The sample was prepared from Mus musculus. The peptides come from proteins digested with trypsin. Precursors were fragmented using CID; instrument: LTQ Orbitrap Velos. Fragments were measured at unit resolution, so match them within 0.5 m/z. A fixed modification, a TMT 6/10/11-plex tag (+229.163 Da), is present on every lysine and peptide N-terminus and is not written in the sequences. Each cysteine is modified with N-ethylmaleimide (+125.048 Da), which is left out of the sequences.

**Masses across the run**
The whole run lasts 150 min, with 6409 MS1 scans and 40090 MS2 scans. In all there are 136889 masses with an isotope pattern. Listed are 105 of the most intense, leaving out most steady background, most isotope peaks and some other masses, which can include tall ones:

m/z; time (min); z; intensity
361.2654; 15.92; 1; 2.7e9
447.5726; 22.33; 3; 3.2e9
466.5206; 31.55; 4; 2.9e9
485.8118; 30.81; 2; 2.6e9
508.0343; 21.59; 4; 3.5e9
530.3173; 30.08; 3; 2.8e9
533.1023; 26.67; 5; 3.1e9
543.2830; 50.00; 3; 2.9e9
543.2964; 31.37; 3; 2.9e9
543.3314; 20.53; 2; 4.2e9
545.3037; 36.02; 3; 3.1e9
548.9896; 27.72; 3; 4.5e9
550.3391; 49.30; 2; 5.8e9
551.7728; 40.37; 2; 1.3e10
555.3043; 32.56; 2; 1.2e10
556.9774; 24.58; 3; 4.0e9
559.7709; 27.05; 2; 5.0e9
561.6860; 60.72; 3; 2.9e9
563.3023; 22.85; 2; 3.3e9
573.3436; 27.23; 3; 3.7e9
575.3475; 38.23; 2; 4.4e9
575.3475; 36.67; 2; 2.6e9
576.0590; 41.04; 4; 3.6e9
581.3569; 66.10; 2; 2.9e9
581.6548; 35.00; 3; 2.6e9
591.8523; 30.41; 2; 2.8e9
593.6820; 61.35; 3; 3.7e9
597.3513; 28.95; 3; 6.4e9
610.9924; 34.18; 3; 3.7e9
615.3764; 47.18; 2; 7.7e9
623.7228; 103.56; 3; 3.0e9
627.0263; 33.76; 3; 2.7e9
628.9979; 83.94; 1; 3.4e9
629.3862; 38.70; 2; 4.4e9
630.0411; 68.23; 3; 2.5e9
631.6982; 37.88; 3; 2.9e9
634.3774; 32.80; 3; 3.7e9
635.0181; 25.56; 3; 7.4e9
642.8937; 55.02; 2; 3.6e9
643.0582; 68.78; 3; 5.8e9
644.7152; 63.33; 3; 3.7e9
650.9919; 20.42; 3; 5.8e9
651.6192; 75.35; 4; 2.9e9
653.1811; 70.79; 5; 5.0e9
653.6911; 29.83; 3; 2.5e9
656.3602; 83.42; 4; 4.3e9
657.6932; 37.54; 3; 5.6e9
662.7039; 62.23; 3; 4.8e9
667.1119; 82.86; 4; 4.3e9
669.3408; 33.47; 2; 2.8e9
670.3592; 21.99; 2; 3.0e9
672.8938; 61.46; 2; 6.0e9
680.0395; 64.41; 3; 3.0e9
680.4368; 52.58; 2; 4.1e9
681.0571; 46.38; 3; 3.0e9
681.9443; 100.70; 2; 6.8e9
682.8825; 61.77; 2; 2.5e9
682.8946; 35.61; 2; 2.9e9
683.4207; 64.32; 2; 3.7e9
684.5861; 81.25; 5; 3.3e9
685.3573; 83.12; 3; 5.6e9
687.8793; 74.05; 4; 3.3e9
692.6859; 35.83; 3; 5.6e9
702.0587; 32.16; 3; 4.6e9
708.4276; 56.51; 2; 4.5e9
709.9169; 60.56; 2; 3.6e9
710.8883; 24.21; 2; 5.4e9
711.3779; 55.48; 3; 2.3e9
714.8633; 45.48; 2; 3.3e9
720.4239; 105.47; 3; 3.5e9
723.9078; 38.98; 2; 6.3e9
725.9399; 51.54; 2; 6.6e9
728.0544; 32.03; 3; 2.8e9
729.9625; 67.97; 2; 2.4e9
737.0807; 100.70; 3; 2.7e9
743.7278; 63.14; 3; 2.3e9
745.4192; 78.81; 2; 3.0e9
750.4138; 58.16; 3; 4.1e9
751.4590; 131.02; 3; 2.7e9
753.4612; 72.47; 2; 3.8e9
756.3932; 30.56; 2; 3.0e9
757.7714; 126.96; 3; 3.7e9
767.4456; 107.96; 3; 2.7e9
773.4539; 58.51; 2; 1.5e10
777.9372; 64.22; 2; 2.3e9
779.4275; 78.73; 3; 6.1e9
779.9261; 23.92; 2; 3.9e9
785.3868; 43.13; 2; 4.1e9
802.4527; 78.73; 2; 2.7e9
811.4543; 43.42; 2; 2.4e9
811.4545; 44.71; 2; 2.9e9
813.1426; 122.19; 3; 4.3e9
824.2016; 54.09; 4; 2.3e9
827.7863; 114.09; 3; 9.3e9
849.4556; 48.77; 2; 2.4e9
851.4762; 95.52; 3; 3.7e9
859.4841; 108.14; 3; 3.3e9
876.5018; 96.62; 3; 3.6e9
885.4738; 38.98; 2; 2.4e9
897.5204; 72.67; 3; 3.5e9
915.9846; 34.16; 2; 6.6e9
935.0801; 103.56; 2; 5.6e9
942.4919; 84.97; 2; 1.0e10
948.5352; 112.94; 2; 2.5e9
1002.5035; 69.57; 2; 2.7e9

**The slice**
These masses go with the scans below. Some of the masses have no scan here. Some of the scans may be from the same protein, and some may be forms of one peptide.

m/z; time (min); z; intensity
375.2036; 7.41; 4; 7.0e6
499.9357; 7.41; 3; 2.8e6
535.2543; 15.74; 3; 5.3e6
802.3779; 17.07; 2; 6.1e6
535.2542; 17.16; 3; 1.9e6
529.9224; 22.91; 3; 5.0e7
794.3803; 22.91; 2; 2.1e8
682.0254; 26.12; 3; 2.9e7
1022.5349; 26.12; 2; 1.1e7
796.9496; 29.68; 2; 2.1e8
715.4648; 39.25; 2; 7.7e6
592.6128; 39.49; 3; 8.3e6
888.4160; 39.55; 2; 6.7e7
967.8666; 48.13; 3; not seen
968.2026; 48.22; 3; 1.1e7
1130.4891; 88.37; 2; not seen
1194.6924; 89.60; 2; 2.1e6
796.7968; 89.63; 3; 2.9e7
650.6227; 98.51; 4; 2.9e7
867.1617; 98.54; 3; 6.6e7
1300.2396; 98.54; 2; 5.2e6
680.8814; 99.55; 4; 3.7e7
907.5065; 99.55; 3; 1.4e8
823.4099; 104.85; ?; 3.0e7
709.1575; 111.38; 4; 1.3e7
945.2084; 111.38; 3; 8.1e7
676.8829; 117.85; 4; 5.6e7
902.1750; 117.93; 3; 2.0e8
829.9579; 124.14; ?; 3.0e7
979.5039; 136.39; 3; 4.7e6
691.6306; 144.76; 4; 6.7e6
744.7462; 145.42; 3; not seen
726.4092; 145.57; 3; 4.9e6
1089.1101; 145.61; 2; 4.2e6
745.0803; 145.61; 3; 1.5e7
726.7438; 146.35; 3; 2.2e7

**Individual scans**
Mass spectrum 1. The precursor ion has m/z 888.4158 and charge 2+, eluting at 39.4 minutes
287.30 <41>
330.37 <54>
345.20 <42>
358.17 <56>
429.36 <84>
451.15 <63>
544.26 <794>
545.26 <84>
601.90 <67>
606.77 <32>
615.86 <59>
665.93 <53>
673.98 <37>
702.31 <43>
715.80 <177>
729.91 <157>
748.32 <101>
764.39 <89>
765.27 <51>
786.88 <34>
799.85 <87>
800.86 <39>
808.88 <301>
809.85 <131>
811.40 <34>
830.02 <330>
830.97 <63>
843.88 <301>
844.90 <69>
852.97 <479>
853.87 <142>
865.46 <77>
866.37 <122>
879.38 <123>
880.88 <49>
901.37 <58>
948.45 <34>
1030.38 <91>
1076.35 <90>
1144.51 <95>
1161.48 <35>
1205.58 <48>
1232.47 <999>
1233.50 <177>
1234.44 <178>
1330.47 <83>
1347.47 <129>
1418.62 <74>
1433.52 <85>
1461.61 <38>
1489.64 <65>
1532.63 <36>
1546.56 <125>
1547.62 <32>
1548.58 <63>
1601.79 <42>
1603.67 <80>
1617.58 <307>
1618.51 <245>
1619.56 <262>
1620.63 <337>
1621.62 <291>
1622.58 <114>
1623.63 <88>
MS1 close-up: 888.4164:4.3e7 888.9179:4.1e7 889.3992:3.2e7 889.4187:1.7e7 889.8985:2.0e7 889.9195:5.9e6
Peak labels: 1232.47 [y6], 1347.47 [y7 +D], 1418.62 [y8 +A], 1489.64 [y9 +A], 287.30 [b1 +G], 358.17 [b2 +A], 429.36 [b3 +A], 544.26 [b4 +D], 901.37 [b5 +K], 615.86 [b7++ +CT], 729.91 [b8++ +C], 843.88 [b9++ +C], 1330.47 [y7-NH3], 330.37 [a2], 879.38 [precursor-H2O++], 545.26 [b4 M+1], 1233.50 [y6 M+1]
Top candidate: GAADKCTCCA
Confidence: 99%

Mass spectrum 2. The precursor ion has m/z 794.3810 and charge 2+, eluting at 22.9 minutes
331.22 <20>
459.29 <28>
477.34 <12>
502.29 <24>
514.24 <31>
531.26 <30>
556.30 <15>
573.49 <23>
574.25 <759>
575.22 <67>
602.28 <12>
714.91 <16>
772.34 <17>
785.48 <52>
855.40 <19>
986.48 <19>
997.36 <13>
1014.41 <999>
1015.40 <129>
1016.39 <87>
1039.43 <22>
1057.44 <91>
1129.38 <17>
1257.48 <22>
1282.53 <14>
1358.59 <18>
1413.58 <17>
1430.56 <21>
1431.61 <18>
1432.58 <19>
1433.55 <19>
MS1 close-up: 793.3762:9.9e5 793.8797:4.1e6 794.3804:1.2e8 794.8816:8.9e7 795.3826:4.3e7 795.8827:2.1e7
Peak labels: 531.26 [y4], 1014.41 [y8], 1257.48 [y10 +QD], 331.22 [b1 +T], 459.29 [b2 +Q], 574.25 [b3 +D], 986.48 [b6 +PCS], 1057.44 [b7 +A], 1282.53 [b9 +PQ], 1413.58 [b10 +M], 514.24 [y4-NH3], 556.30 [b3-H2O], 1039.43 [b7-H2O], 785.48 [precursor-H2O++], 575.22 [b3 M+1], 1015.40 [y8 M+1]
Top candidate: TQDPCSAPQMR
Confidence: 99%

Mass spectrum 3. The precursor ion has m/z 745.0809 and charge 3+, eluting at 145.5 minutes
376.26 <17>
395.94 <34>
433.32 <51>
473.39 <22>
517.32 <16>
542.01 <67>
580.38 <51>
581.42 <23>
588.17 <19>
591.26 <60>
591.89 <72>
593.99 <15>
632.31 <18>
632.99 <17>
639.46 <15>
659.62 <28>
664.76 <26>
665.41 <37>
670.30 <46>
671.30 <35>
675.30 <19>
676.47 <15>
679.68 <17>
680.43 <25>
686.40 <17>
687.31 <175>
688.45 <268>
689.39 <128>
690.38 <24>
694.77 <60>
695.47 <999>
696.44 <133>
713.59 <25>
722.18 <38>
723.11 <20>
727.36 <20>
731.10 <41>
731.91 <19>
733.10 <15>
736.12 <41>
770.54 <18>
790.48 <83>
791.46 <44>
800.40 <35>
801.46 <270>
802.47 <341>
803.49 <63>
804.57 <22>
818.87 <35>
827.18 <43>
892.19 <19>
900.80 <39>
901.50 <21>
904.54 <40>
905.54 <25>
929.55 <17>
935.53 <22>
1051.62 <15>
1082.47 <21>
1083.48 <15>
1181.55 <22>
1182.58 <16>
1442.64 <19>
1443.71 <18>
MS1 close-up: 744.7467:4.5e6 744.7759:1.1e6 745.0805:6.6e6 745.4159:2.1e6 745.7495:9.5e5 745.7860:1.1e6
Peak labels: 433.32 [y2 +GK], 580.38 [y3 +F], 790.48 [y5 +PI], 395.94 [y5++], 904.54 [y6 +N], 935.53 [b7], 1082.47 [b8 +F], 542.01 [b8++], 1181.55 [b9 +V], 591.26 [b9++], 664.76 [b10++ +F], 827.18 [b13++ +NPI], 581.42 [y3 M+1], 791.46 [y5 M+1], 905.54 [y6 M+1], 1083.48 [b8 M+1], 1182.58 [b9 M+1]
Top candidate: ETGMSSLFVFNPIFGK selected as M+1
Confidence: 90%

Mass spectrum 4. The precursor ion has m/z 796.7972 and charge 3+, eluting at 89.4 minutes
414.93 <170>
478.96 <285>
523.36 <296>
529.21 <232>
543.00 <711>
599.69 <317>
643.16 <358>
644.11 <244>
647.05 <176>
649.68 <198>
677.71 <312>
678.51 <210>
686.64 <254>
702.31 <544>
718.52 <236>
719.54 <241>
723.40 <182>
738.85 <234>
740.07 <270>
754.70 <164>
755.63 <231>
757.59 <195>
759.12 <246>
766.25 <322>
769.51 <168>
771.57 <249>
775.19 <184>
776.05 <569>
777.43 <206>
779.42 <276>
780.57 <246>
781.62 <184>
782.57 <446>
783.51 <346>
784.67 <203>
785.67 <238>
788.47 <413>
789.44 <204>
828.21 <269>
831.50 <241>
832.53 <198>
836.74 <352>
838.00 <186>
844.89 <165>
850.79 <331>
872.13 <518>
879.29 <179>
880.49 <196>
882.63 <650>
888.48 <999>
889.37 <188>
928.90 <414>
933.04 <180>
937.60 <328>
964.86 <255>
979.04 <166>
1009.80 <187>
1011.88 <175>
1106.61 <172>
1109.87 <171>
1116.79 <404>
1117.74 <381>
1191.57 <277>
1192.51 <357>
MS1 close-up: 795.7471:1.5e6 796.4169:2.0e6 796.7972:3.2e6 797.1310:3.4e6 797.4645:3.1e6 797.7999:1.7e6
Peak labels: 718.52 [y6], 831.50 [y7 +L], 1191.57 [y10 +SSW], 414.93 [b3++ +KQL], 478.96 [b4++ +Q], 543.00 [b5++ +Q], 599.69 [b6++ +L], 643.16 [b7++ +S], 686.64 [b8++ +S], 779.42 [b9++ +W]
Top candidate: KQLQQLSSWLALTEER
Confidence: 99%

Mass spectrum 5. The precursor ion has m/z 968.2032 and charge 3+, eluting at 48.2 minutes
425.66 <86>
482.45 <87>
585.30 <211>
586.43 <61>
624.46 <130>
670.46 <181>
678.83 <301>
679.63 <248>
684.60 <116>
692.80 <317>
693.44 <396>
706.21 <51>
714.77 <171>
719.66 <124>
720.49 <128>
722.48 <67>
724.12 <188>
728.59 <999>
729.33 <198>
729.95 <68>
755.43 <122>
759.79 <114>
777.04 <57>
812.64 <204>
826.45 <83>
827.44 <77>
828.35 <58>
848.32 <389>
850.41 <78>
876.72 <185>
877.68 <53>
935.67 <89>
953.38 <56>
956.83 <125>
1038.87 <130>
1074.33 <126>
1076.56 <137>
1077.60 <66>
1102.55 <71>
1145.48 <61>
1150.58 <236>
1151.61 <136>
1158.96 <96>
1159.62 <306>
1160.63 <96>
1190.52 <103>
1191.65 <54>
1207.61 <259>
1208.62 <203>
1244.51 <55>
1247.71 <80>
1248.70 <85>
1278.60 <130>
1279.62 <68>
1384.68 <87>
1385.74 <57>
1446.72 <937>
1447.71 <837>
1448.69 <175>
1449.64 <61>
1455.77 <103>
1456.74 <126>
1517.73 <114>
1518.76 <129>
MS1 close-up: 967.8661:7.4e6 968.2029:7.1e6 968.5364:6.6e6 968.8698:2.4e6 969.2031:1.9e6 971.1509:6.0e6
Peak labels: 585.30 [y5], 755.43 [y7 +GL], 826.45 [y8 +A], 1150.58 [y11 +PNL], 1207.61 [y12 +G], 1278.60 [y13 +A], 1446.72 [y15 +PA], 724.12 [y15++], 1517.73 [y16 +A], 722.48 [b5], 850.41 [b6 +Q], 425.66 [b6++], 482.45 [b7++ +L], 1076.56 [b8 +L], 1247.71 [b10 +NG], 624.46 [b10++], 1384.68 [b11 +H], 1455.77 [b12 +A], 728.59 [b12++], 777.04 [b13++ +P], 812.64 [b14++ +A], 876.72 [b16++ +AG], 1038.87 [b19++ +PNL], 1074.33 [b20++ +A], 1102.55 [b21++ +G], 1159.62 [b22++ +L], 692.80 [b11++ or b19+++], 848.32 [b15++ or b24+++], 1190.52 [b9 or y12-NH3], 586.43 [y5 M+1], 1077.60 [b8 M+1], 1151.61 [y11 M+1], 1208.62 [y12 M+1], 1279.62 [y13 M+1], 1385.74 [b11 M+1], 1447.71 [y15 M+1], 1518.76 [y16 M+1]
Top candidate: GQHGIQLLNGHAPAAGPNLAGLPQANR selected as M+1
Confidence: 95%

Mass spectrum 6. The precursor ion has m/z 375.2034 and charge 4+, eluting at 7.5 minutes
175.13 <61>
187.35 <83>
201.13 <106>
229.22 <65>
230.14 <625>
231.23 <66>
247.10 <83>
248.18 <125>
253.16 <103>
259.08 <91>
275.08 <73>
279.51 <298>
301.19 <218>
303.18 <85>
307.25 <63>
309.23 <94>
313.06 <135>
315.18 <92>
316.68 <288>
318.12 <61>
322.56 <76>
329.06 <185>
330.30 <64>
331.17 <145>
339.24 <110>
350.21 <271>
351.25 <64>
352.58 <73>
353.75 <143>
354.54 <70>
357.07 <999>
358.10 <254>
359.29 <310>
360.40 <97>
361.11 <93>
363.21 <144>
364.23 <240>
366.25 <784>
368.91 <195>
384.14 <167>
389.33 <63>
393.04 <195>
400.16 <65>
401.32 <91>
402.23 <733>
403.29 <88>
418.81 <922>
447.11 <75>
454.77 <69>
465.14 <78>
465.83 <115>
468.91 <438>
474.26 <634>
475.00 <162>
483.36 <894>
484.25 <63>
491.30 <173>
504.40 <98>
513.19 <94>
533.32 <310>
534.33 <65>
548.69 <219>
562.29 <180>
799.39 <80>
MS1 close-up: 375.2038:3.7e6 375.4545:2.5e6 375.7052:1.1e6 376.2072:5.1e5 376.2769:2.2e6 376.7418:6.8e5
Peak labels: 491.30 [y2 +DK], 562.29 [y3 +A], 350.21 [y4++ +H], 418.81 [y5++ +H], 483.36 [y6++ +E], 548.69 [y7++ +M], 366.25 [y7+++], 301.19 [b1 +A], 402.23 [b2 +T], 533.32 [b3 +M], 799.39 [b5 +EH], 468.91 [b6++ +H], 504.40 [b7++ +A], 474.26 [y2-NH3 or y6-H2O++], 403.29 [b2 M+1], 534.33 [b3 M+1]
Top candidate: ATMEHHADK
Confidence: 99%

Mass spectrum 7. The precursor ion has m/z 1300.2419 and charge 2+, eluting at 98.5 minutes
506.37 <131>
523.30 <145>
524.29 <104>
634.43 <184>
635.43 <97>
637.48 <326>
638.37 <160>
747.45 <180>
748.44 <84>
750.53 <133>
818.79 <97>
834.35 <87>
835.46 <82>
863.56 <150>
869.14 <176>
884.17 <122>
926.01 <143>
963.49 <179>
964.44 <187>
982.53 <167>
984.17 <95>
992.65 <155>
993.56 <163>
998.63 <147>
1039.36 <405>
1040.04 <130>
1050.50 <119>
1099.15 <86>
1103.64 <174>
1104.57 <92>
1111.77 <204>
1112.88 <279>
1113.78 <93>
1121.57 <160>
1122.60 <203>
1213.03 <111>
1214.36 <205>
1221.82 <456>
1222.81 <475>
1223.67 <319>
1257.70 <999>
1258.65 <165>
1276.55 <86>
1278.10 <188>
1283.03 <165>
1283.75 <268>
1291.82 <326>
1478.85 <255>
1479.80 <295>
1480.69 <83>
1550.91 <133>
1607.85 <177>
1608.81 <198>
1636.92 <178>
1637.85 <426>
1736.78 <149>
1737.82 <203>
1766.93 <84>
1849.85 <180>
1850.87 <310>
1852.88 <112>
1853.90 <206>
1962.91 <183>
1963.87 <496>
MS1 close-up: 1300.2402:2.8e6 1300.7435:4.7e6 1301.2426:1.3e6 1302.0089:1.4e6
Peak labels: 523.30 [y2 +FK], 637.48 [y3 +N], 750.53 [y4 +I], 863.56 [y5 +L], 992.65 [y6 +E], 1636.92 [y10], 1852.88 [y12 +SE], 634.43 [b3 +FEQ], 747.45 [b4 +L], 834.35 [b5 +S], 963.49 [b6 +E], 1050.50 [b7 +S], 1607.85 [b10 +AKE], 1736.78 [b11 +E], 869.14 [b11++], 1849.85 [b12 +L], 1962.91 [b13 +I], 1039.36 [b14++ +N], 506.37 [b2 or y2-NH3], 1121.57 [y7 or b8], 1478.85 [y8 or b9], 635.43 [b3 M+1], 638.37 [y3 M+1], 748.44 [b4 M+1], 1608.81 [b10 M+1]
Top candidate: FEQLSESAKEELINFK
Confidence: 99%

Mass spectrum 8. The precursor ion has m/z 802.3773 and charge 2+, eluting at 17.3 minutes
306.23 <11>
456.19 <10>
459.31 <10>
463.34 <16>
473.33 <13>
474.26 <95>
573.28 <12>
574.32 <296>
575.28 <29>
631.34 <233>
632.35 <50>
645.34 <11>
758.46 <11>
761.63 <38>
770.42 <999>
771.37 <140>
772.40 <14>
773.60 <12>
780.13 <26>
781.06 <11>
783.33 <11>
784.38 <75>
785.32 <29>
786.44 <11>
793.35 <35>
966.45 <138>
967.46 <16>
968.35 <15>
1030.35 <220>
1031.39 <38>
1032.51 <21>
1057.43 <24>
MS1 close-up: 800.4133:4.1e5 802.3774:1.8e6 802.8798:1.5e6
Against scan 2, this peptide measures about 15.99 Da heavier. The peaks in common include that scan's b3 and b7. Shifted by that mass: that scan's y8 to 1030.35.
Peak labels: 1030.35 [y8], 574.32 [b3 +TQD], 1057.43 [b7], 793.35 [precursor-H2O++], 575.28 [b3 M+1], 1031.39 [y8 M+1]
Top candidate: TQDPCSAPQM[Oxidation]R
Confidence: 90%

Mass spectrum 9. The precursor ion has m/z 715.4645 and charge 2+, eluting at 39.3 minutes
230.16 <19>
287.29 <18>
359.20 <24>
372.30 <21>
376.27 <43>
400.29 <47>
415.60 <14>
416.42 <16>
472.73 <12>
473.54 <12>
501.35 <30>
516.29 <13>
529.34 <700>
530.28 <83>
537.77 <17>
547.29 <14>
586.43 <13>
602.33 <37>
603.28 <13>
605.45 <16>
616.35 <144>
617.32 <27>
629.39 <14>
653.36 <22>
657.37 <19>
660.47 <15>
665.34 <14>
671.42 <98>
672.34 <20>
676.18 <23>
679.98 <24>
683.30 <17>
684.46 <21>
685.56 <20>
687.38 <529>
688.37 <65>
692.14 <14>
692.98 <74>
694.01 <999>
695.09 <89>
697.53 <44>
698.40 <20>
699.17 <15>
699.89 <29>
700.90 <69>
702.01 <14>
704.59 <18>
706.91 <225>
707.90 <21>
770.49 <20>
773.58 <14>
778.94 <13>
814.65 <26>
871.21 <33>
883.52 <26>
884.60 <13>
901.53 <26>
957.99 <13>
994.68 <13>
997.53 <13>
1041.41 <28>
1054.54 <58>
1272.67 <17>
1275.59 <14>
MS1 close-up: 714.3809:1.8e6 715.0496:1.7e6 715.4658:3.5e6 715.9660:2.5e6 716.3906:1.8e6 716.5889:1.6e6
Peak labels: 376.27 [y1 +K], 671.42 [b5], 1054.54 [b9], 359.20 [y1-NH3], 529.34 [y3-NH3], 653.36 [b5-H2O], 530.28 [y3-NH3 M+1], 672.34 [b5 M+1]
Top candidate: ATAVVVNIGK
Confidence: 95%

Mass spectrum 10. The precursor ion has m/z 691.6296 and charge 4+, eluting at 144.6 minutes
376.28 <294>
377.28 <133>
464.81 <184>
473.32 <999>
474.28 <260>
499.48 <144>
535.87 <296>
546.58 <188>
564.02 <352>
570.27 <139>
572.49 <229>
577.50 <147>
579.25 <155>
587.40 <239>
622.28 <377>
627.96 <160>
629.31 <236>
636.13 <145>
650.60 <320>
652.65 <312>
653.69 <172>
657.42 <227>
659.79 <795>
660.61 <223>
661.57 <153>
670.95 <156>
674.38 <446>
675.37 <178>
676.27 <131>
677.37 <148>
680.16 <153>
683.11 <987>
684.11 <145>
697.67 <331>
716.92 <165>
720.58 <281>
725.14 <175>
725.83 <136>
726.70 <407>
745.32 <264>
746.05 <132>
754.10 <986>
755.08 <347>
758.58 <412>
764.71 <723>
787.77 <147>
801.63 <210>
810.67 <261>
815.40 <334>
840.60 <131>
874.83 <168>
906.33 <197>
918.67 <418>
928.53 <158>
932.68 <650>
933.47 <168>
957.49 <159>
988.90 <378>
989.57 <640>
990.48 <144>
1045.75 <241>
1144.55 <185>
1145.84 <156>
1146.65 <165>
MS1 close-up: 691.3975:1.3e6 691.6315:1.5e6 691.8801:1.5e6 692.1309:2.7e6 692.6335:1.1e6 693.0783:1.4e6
Peak labels: 376.28 [y1 +K], 473.32 [y2 +P], 587.40 [y3 +N], 674.38 [y4 +S], 754.10 [y12++], 810.67 [y13++ +I], 874.83 [y14++ +E], 918.67 [y15++ +S], 572.49 [b3 +QTL], 815.40 [b5 +DQ], 928.53 [b6 +L], 1144.55 [b8 +SE], 932.68 [b15++], 988.90 [b16++ +L], 1045.75 [b17++ +L], 474.28 [y2 M+1], 675.37 [y4 M+1]
Top candidate: QTLDQLSEIGQDVGQLLSNPK and a sodium ion in place of a proton (+21.982 Da), position not fixed by the fragments
Confidence: 90%

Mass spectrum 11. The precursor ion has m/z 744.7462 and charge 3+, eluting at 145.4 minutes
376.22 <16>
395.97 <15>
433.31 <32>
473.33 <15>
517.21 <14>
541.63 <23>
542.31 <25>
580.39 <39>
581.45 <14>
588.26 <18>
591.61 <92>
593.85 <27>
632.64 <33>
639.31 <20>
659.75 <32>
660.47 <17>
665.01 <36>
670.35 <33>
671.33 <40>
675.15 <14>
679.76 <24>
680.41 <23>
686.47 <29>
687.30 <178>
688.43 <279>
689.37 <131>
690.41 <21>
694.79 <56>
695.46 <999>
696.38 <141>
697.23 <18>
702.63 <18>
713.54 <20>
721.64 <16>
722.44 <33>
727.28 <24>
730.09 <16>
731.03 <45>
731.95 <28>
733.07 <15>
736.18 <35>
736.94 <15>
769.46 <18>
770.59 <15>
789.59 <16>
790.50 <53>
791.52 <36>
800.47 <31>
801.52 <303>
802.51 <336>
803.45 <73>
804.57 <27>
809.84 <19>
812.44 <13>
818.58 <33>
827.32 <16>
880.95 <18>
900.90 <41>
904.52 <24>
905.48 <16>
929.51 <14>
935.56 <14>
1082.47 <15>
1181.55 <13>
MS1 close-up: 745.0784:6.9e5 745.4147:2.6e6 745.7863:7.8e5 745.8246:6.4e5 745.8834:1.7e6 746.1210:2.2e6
Peak labels: 433.31 [y2 +GK], 580.39 [y3 +F], 790.50 [y5 +PI], 904.52 [y6 +N], 591.61 [b9++], 665.01 [b10++ +F], 581.45 [y3 M+1], 905.48 [y6 M+1]
Top candidate: ETGMSSLFVFNPIFGK
Confidence: 90%

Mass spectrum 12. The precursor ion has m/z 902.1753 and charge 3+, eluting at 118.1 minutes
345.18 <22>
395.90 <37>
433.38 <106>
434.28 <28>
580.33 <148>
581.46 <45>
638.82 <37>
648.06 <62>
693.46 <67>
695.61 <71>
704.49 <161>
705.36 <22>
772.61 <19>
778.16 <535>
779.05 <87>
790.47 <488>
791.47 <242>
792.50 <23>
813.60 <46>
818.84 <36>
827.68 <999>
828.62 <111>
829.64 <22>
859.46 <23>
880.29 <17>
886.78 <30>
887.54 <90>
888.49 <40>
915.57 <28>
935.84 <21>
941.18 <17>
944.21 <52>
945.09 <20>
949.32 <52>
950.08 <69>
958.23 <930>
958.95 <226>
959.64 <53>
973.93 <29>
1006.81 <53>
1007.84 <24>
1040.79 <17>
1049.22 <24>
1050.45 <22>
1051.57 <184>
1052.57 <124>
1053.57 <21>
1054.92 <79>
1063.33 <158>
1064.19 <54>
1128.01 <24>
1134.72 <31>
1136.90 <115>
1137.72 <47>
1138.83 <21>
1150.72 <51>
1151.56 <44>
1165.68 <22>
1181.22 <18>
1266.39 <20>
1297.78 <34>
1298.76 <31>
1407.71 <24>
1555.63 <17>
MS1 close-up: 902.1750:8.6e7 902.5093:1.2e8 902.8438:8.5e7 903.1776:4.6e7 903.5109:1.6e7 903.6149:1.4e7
Against scan 11, this peptide measures about 472.29 Da heavier. Recurring here: that scan's y2, y3 and y5. Moved by the same mass, divided by the ion's charge: scan 11's b9++ to 827.68 (b11++ here).
Peak labels: 433.38 [y2 +GK], 580.33 [y3 +F], 693.46 [y4 +I], 790.47 [y5 +P], 395.90 [y5++], 1051.57 [y7 +FN], 1150.72 [y8 +V], 1297.78 [y9 +F], 345.18 [b1 +D], 1407.71 [b9], 704.49 [b9++], 778.16 [b10++ +F], 827.68 [b11++ +V], 958.23 [b13++ +FN], 1063.33 [b15++ +PI], 1136.90 [b16++ +F], 915.57 [b4-NH3], 434.28 [y2 M+1], 581.46 [y3 M+1], 791.47 [y5 M+1], 1052.57 [y7 M+1], 1151.56 [y8 M+1], 1298.76 [y9 M+1]
Top candidate: DKETGMSSLFVFNPIFGK
Confidence: 99%

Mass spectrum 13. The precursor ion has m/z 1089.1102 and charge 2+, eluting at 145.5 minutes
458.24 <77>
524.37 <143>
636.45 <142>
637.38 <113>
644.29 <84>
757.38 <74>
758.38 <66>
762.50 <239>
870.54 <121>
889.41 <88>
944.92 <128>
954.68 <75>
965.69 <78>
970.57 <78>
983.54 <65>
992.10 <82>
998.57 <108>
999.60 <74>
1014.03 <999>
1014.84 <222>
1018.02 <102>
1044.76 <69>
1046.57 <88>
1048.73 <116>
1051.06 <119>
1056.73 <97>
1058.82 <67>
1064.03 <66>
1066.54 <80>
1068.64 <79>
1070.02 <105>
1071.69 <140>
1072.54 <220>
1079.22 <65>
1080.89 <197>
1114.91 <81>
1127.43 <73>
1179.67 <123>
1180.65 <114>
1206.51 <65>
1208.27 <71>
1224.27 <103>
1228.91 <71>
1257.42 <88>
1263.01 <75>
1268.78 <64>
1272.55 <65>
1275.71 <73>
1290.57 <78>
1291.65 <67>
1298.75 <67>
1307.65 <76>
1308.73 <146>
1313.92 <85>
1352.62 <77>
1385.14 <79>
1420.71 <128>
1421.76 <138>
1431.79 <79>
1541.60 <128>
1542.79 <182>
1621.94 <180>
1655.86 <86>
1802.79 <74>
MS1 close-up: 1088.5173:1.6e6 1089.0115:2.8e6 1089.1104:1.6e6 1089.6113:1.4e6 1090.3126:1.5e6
Peak labels: 636.45 [y3 +LFK], 1179.67 [y7], 1307.65 [y8 +Q], 1420.71 [y9 +L], 458.24 [b2 +NN], 644.29 [b4 +VS], 757.38 [b5 +L], 870.54 [b6 +L], 998.57 [b7 +Q], 1290.57 [y8-NH3], 1068.64 [b8-NH3], 970.57 [a7], 999.60 [b7 M+1], 1180.65 [y7 M+1], 1291.65 [y8-NH3 M+1], 1421.76 [y9 M+1]
Top candidate: NNVSLLQSCIDLFK
Confidence: 99%

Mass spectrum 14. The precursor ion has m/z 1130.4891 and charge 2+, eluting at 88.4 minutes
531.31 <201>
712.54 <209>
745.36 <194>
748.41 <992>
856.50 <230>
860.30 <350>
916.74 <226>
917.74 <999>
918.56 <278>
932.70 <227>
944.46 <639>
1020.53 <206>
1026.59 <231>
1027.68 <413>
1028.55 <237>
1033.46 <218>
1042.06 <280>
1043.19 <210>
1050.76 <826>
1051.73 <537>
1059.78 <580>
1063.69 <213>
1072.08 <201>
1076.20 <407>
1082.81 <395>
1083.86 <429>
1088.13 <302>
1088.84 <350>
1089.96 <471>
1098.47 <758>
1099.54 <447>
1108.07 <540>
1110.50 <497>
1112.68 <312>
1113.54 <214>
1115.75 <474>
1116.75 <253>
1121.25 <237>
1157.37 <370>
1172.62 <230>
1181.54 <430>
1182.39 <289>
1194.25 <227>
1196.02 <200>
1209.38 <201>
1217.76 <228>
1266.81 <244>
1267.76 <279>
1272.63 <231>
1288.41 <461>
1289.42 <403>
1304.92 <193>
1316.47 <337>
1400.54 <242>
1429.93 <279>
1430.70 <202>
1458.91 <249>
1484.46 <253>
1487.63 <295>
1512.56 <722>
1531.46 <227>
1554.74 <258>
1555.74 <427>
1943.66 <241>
Peak labels: 748.41 [y4], 944.46 [y6 +PV], 1172.62 [y7 +C], 1400.54 [y8 +C], 1487.63 [y9 +S], 1943.66 [y11 +CC], 860.30 [b4], 1316.47 [b6 +CC], 1512.56 [b8 +PV], 745.36 [a3]
Top candidate: SCCSCCPVGCSK
Confidence: 99%

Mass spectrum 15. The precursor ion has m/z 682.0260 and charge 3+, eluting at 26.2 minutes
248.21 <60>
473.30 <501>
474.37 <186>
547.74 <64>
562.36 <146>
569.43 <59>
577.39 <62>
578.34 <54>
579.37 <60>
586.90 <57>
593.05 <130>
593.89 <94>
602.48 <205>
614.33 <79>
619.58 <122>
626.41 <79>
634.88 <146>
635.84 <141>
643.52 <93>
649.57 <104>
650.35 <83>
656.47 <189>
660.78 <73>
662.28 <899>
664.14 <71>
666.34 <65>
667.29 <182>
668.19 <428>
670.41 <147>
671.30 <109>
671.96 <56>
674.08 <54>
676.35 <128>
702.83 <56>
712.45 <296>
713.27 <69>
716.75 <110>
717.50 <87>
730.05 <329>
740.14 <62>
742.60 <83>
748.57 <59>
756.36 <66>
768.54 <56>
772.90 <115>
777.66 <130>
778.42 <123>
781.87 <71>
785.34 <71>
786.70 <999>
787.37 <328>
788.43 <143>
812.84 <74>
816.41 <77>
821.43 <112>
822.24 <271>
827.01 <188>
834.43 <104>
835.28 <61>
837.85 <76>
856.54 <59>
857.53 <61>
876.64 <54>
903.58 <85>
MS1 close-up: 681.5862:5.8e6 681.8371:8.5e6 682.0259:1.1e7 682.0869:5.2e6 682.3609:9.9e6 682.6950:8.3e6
Peak labels: 473.30 [y2 +PK], 643.52 [y4 +GL], 730.05 [b12++], 626.41 [y4-NH3], 786.70 [b13++ or y13++], 676.35 [precursor-H2O+++], 474.37 [y2 M+1]
Top candidate: NQDEAPQSGMNGLPK
Confidence: 90%

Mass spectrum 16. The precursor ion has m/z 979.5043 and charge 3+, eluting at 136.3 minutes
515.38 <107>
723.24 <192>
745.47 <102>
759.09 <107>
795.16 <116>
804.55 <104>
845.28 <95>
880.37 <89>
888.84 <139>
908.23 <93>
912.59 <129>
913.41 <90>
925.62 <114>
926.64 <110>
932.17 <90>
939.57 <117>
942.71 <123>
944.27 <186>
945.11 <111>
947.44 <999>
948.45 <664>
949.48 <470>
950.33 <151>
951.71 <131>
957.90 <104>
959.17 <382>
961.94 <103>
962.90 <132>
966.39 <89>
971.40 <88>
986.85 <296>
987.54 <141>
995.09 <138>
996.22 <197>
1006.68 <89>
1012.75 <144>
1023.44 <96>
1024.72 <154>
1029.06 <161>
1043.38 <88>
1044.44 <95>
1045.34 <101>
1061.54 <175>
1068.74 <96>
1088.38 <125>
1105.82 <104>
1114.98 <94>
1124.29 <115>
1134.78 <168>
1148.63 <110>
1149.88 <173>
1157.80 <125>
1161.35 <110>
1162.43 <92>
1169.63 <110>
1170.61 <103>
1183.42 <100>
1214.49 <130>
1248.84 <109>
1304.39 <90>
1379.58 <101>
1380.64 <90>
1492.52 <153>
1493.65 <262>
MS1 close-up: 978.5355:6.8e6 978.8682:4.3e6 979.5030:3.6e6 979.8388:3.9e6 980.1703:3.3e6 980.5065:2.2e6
Peak labels: 947.44 [y8], 723.24 [y12++], 515.38 [b2 +WV], 912.59 [b7], 1492.52 [b12], 1157.80 [b19++], 913.41 [b7 M+1], 948.45 [y8 M+1]
Top candidate: WVPASAASSYENPWTIPNLLSM[Oxidation]TR
Confidence: 90%

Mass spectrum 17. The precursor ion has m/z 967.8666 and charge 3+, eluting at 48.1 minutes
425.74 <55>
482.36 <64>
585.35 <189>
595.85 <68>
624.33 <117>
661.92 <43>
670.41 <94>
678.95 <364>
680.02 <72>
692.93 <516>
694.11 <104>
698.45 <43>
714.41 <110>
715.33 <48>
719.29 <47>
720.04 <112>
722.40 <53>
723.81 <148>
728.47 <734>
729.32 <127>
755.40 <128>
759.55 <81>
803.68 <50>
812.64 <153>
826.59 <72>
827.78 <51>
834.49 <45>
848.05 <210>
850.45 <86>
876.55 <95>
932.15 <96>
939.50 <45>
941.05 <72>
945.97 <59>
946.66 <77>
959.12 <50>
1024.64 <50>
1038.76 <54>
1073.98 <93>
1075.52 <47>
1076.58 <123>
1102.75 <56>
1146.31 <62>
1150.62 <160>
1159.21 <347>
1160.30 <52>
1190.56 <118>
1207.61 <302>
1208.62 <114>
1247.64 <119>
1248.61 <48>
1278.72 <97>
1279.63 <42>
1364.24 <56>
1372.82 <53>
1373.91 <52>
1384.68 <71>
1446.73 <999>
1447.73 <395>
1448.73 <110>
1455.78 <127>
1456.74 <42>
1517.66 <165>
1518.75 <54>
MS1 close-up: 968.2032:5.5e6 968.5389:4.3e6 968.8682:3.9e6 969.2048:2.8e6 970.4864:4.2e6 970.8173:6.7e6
Peak labels: 585.35 [y5], 698.45 [y6 +L], 755.40 [y7 +G], 939.50 [y9 +LA], 1150.62 [y11 +PN], 1207.61 [y12 +G], 1278.72 [y13 +A], 1446.73 [y15 +PA], 723.81 [y15++], 1517.66 [y16 +A], 759.55 [y16++], 722.40 [b5], 850.45 [b6 +Q], 425.74 [b6++], 482.36 [b7++ +L], 1076.58 [b8 +L], 595.85 [b9++ +N], 1247.64 [b10 +G], 624.33 [b10++], 1384.68 [b11 +H], 1455.78 [b12 +A], 728.47 [b12++], 812.64 [b14++ +PA], 876.55 [b16++ +AG], 1038.76 [b19++ +PNL], 1073.98 [b20++ +A], 1102.75 [b21++ +G], 1159.21 [b22++ +L], 1364.24 [b26++], 692.93 [b11++ or b19+++], 1190.56 [b9 or y12-NH3], 1208.62 [y12 M+1], 1248.61 [b10 M+1], 1279.63 [y13 M+1], 1447.73 [y15 M+1], 1456.74 [b12 M+1], 1518.75 [y16 M+1]
Top candidate: GQHGIQLLNGHAPAAGPNLAGLPQANR
Confidence: 99%

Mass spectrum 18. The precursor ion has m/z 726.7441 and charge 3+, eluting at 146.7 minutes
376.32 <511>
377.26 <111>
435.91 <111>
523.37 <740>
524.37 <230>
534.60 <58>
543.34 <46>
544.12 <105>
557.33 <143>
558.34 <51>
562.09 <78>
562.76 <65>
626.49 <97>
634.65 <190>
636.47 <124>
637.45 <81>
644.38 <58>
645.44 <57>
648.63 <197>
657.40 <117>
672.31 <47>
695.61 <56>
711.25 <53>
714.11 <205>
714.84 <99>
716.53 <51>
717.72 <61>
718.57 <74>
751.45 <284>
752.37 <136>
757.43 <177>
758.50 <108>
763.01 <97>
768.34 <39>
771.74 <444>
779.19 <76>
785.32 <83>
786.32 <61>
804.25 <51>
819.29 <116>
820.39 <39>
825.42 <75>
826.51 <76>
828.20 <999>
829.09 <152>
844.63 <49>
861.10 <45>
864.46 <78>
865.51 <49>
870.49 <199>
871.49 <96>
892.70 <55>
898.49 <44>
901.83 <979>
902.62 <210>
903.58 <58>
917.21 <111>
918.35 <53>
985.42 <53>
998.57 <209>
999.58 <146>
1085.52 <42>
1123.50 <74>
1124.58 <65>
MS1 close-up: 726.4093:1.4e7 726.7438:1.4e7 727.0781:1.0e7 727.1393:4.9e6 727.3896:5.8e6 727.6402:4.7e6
Peak labels: 376.32 [y1 +K], 523.37 [y2 +F], 636.47 [y3 +L], 751.45 [y4 +D], 864.46 [y5 +I], 557.33 [b3 +NNV], 644.38 [b4 +S], 757.43 [b5 +L], 870.49 [b6 +L], 435.91 [b6++], 998.57 [b7 +Q], 1085.52 [b8 +S], 543.34 [b8++], 657.40 [b9++ +C], 714.11 [b10++ +I], 771.74 [b11++ +D], 828.20 [b12++ +L], 901.83 [b13++ +F], 377.26 [y1 M+1], 524.37 [y2 M+1], 558.34 [b3 M+1], 752.37 [y4 M+1], 758.50 [b5 M+1], 865.51 [y5 M+1], 871.49 [b6 M+1], 999.58 [b7 M+1]
Top candidate: NNVSLLQSCIDLFK selected as M+1
Confidence: 99%

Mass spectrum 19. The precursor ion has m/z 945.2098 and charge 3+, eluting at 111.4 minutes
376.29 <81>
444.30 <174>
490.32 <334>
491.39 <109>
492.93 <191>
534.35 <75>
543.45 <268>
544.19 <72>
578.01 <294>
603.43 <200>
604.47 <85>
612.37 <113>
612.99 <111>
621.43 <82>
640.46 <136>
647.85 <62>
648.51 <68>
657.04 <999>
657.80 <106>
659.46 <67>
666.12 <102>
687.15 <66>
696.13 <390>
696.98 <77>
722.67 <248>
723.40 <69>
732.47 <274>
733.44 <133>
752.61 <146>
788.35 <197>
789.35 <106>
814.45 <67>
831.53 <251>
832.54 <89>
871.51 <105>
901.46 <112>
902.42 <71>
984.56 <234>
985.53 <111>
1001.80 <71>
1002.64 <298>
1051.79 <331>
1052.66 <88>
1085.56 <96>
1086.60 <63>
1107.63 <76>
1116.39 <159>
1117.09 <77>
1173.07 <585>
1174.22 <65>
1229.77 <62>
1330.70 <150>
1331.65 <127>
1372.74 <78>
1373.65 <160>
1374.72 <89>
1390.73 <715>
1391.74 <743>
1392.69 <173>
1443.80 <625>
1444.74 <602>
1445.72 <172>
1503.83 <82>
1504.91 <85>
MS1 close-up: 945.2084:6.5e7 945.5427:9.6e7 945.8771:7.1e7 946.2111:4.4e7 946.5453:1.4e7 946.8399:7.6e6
Peak labels: 376.29 [y1 +K], 490.32 [y2 +N], 603.43 [y3 +I], 732.47 [y4 +E], 831.53 [y5 +V], 1107.63 [y7 +YL], 647.85 [y9++ +AD], 1390.73 [y10 +P], 696.13 [y10++], 1503.83 [y11 +L], 752.61 [y11++], 788.35 [y12++ +A], 444.30 [b2 +TI], 640.46 [b4 +PV], 871.51 [b7 +SSG], 984.56 [b8 +I], 492.93 [b8++], 1085.56 [b9 +T], 543.45 [b9++], 1330.70 [b12 +SSA], 666.12 [b12++], 1443.80 [b13 +L], 722.67 [b13++], 1051.79 [b19++], 1116.39 [b20++ +E], 1173.07 [b21++ +I], 1229.77 [b22++ +N], 1372.74 [y10-H2O], 1373.65 [y10-NH3], 621.43 [b11-H2O++], 657.04 [b12-H2O++], 491.39 [y2 M+1], 604.47 [y3 M+1], 733.44 [y4 M+1], 832.54 [y5 M+1], 985.53 [b8 M+1], 1086.60 [b9 M+1], 1331.65 [b12 M+1], 1374.72 [y10-NH3 M+1], 1391.74 [y10 M+1], 1444.74 [b13 M+1], 1504.91 [y11 M+1]
Top candidate: TIPVSSGITSSALPADYLVEINK
Confidence: 99%

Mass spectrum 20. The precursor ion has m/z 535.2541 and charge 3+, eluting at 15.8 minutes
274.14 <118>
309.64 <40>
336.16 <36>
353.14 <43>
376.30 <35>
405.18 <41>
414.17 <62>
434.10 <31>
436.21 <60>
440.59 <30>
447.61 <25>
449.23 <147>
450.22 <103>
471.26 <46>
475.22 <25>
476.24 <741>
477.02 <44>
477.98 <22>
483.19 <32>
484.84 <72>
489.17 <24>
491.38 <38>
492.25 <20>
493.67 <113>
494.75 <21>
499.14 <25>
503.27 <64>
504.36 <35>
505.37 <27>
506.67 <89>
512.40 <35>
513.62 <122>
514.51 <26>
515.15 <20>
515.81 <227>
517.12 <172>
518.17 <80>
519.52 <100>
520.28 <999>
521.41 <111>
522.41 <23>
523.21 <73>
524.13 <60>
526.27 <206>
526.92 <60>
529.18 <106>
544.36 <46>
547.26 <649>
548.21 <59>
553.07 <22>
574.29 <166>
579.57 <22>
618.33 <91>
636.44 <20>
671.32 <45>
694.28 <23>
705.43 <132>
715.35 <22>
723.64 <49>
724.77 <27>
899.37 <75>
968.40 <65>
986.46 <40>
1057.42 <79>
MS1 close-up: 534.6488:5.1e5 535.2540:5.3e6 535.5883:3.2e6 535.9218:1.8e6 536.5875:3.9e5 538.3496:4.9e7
Against scan 2, this peptide measures about 15.99 Da heavier. The peaks in common include that scan's b3, b6 and b7. Shifted by that mass: that scan's y4 to 547.26.
Peak labels: 547.26 [y4], 274.14 [y4++], 618.33 [y5 +A], 309.64 [y5++], 705.43 [y6 +S], 353.14 [y6++], 515.81 [y8++ +PC], 574.29 [b3 +TQD], 671.32 [b4 +P], 899.37 [b5 +C], 986.46 [b6 +S], 493.67 [b6++], 1057.42 [b7 +A], 715.35 [b10++ +PQM[Oxidation]], 506.67 [y8-H2O++], 968.40 [b6-H2O], 520.28 [b7-H2O++], 548.21 [y4 M+1]
Top candidate: TQDPCSAPQM[Oxidation]R
Confidence: 99%

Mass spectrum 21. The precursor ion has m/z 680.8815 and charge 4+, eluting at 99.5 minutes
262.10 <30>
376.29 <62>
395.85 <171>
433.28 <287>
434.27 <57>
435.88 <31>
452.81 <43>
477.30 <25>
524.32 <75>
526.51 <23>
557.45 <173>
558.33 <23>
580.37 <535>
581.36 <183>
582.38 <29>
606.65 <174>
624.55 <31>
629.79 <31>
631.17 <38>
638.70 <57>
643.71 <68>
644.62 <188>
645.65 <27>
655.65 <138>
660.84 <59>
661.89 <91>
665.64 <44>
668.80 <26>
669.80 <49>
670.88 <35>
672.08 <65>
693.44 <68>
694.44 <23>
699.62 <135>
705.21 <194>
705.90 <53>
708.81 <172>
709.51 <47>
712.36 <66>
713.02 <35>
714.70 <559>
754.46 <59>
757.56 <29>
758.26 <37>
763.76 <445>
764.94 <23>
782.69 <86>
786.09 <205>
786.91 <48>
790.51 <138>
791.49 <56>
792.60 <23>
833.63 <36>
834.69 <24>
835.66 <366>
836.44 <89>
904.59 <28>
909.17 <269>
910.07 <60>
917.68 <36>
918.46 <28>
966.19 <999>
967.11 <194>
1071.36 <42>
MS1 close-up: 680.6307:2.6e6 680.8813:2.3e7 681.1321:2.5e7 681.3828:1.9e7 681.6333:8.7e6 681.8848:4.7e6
Relative to scan 12, this peptide measures about 15.99 Da heavier. Shared peaks include scan 12's y2, y3, y4, y5 and y5++. Shifted by that mass, divided by the ion's charge: that scan's b9++ to 712.36, b10++ to 786.09, b11++ to 835.66, b13++ to 966.19.
Peak labels: 376.29 [y1 +K], 433.28 [y2 +G], 580.37 [y3 +F], 693.44 [y4 +I], 790.51 [y5 +P], 395.85 [y5++], 904.59 [y6 +N], 705.90 [y10++], 655.65 [b8++], 712.36 [b9++ +L], 786.09 [b10++ +F], 835.66 [b11++ +V], 909.17 [b12++ +F], 966.19 [b13++ +N], 434.27 [y2 M+1], 581.36 [y3 M+1], 694.44 [y4 M+1], 791.49 [y5 M+1]
Top candidate: DKETGM[Oxidation]SSLFVFNPIFGK
Confidence: 99%

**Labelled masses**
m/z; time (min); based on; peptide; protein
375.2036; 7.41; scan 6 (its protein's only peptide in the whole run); ATMEHHADK; Pdk1 (rests on one peptide)
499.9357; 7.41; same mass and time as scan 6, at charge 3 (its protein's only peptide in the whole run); ATMEHHADK; Pdk1 (rests on one peptide)
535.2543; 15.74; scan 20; TQDPCSAPQM[Oxidation]R; Utrn
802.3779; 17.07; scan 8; TQDPCSAPQM[Oxidation]R; Utrn
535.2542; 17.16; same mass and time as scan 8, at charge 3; TQDPCSAPQM[Oxidation]R; Utrn
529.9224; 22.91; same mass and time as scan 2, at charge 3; TQDPCSAPQMR; Utrn
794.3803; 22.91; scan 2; TQDPCSAPQMR; Utrn
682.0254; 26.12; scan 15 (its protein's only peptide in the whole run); NQDEAPQSGMNGLPK; Arln (rests on one peptide)
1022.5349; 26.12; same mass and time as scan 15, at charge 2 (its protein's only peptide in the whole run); NQDEAPQSGMNGLPK; Arln (rests on one peptide)
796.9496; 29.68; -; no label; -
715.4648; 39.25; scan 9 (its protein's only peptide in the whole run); ATAVVVNIGK; Paics (rests on one peptide)
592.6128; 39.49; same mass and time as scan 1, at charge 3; GAADKCTCCA; Mt1
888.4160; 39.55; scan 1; GAADKCTCCA; Mt1
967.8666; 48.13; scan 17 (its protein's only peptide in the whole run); GQHGIQLLNGHAPAAGPNLAGLPQANR; Ube2j2 (rests on one peptide)
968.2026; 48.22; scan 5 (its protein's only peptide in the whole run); GQHGIQLLNGHAPAAGPNLAGLPQANR selected as M+1; Ube2j2 (rests on one peptide)
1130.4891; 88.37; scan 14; SCCSCCPVGCSK; Mt1
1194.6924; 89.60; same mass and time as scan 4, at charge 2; KQLQQLSSWLALTEER; Utrn
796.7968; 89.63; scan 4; KQLQQLSSWLALTEER; Utrn
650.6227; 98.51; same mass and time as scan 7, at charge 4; FEQLSESAKEELINFK; Snx5
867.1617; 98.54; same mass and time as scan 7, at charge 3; FEQLSESAKEELINFK; Snx5
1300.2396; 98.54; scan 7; FEQLSESAKEELINFK; Snx5
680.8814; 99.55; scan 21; DKETGM[Oxidation]SSLFVFNPIFGK; Emc1
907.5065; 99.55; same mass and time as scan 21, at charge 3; DKETGM[Oxidation]SSLFVFNPIFGK; Emc1
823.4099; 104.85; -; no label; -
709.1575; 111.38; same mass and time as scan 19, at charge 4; TIPVSSGITSSALPADYLVEINK; Utrn
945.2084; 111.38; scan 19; TIPVSSGITSSALPADYLVEINK; Utrn
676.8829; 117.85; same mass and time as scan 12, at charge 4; DKETGMSSLFVFNPIFGK; Emc1
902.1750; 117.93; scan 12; DKETGMSSLFVFNPIFGK; Emc1
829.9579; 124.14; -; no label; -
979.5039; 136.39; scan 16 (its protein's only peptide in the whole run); WVPASAASSYENPWTIPNLLSM[Oxidation]TR; Crls1 (rests on one peptide)
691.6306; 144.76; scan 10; QTLDQLSEIGQDVGQLLSNPK with a sodium ion in place of a proton (+21.982 Da) (unlocalised); Utrn
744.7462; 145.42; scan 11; ETGMSSLFVFNPIFGK; Emc1
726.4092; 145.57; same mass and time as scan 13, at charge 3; NNVSLLQSCIDLFK; Snx5
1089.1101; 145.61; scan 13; NNVSLLQSCIDLFK; Snx5
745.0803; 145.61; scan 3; ETGMSSLFVFNPIFGK selected as M+1; Emc1
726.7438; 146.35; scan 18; NNVSLLQSCIDLFK selected as M+1; Snx5

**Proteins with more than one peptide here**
- Scans 1 and 14: 2 peptides of Metallothionein-1 (Mt1, P02802). These scans cover residues 32-43 and 52-61 of its 61 residues.
- Scans 2, 4, 8, 10, 19 and 20: 4 peptides of Utrophin (Utrn, E9Q6R7). These scans cover residues 425-440, 585-605, 1856-1878 and 2186-2196 of its 3430 residues.
- Scans 3, 11, 12 and 21: 2 peptides of ER membrane protein complex subunit 1 (Emc1, Q8C7X2). These scans cover residues 597-614 of its 997 residues.
- Scans 7, 13 and 18: 2 peptides of Sorting nexin-5 (Snx5, Q9D8U8). These scans cover residues 350-365 and 389-402 of its 404 residues.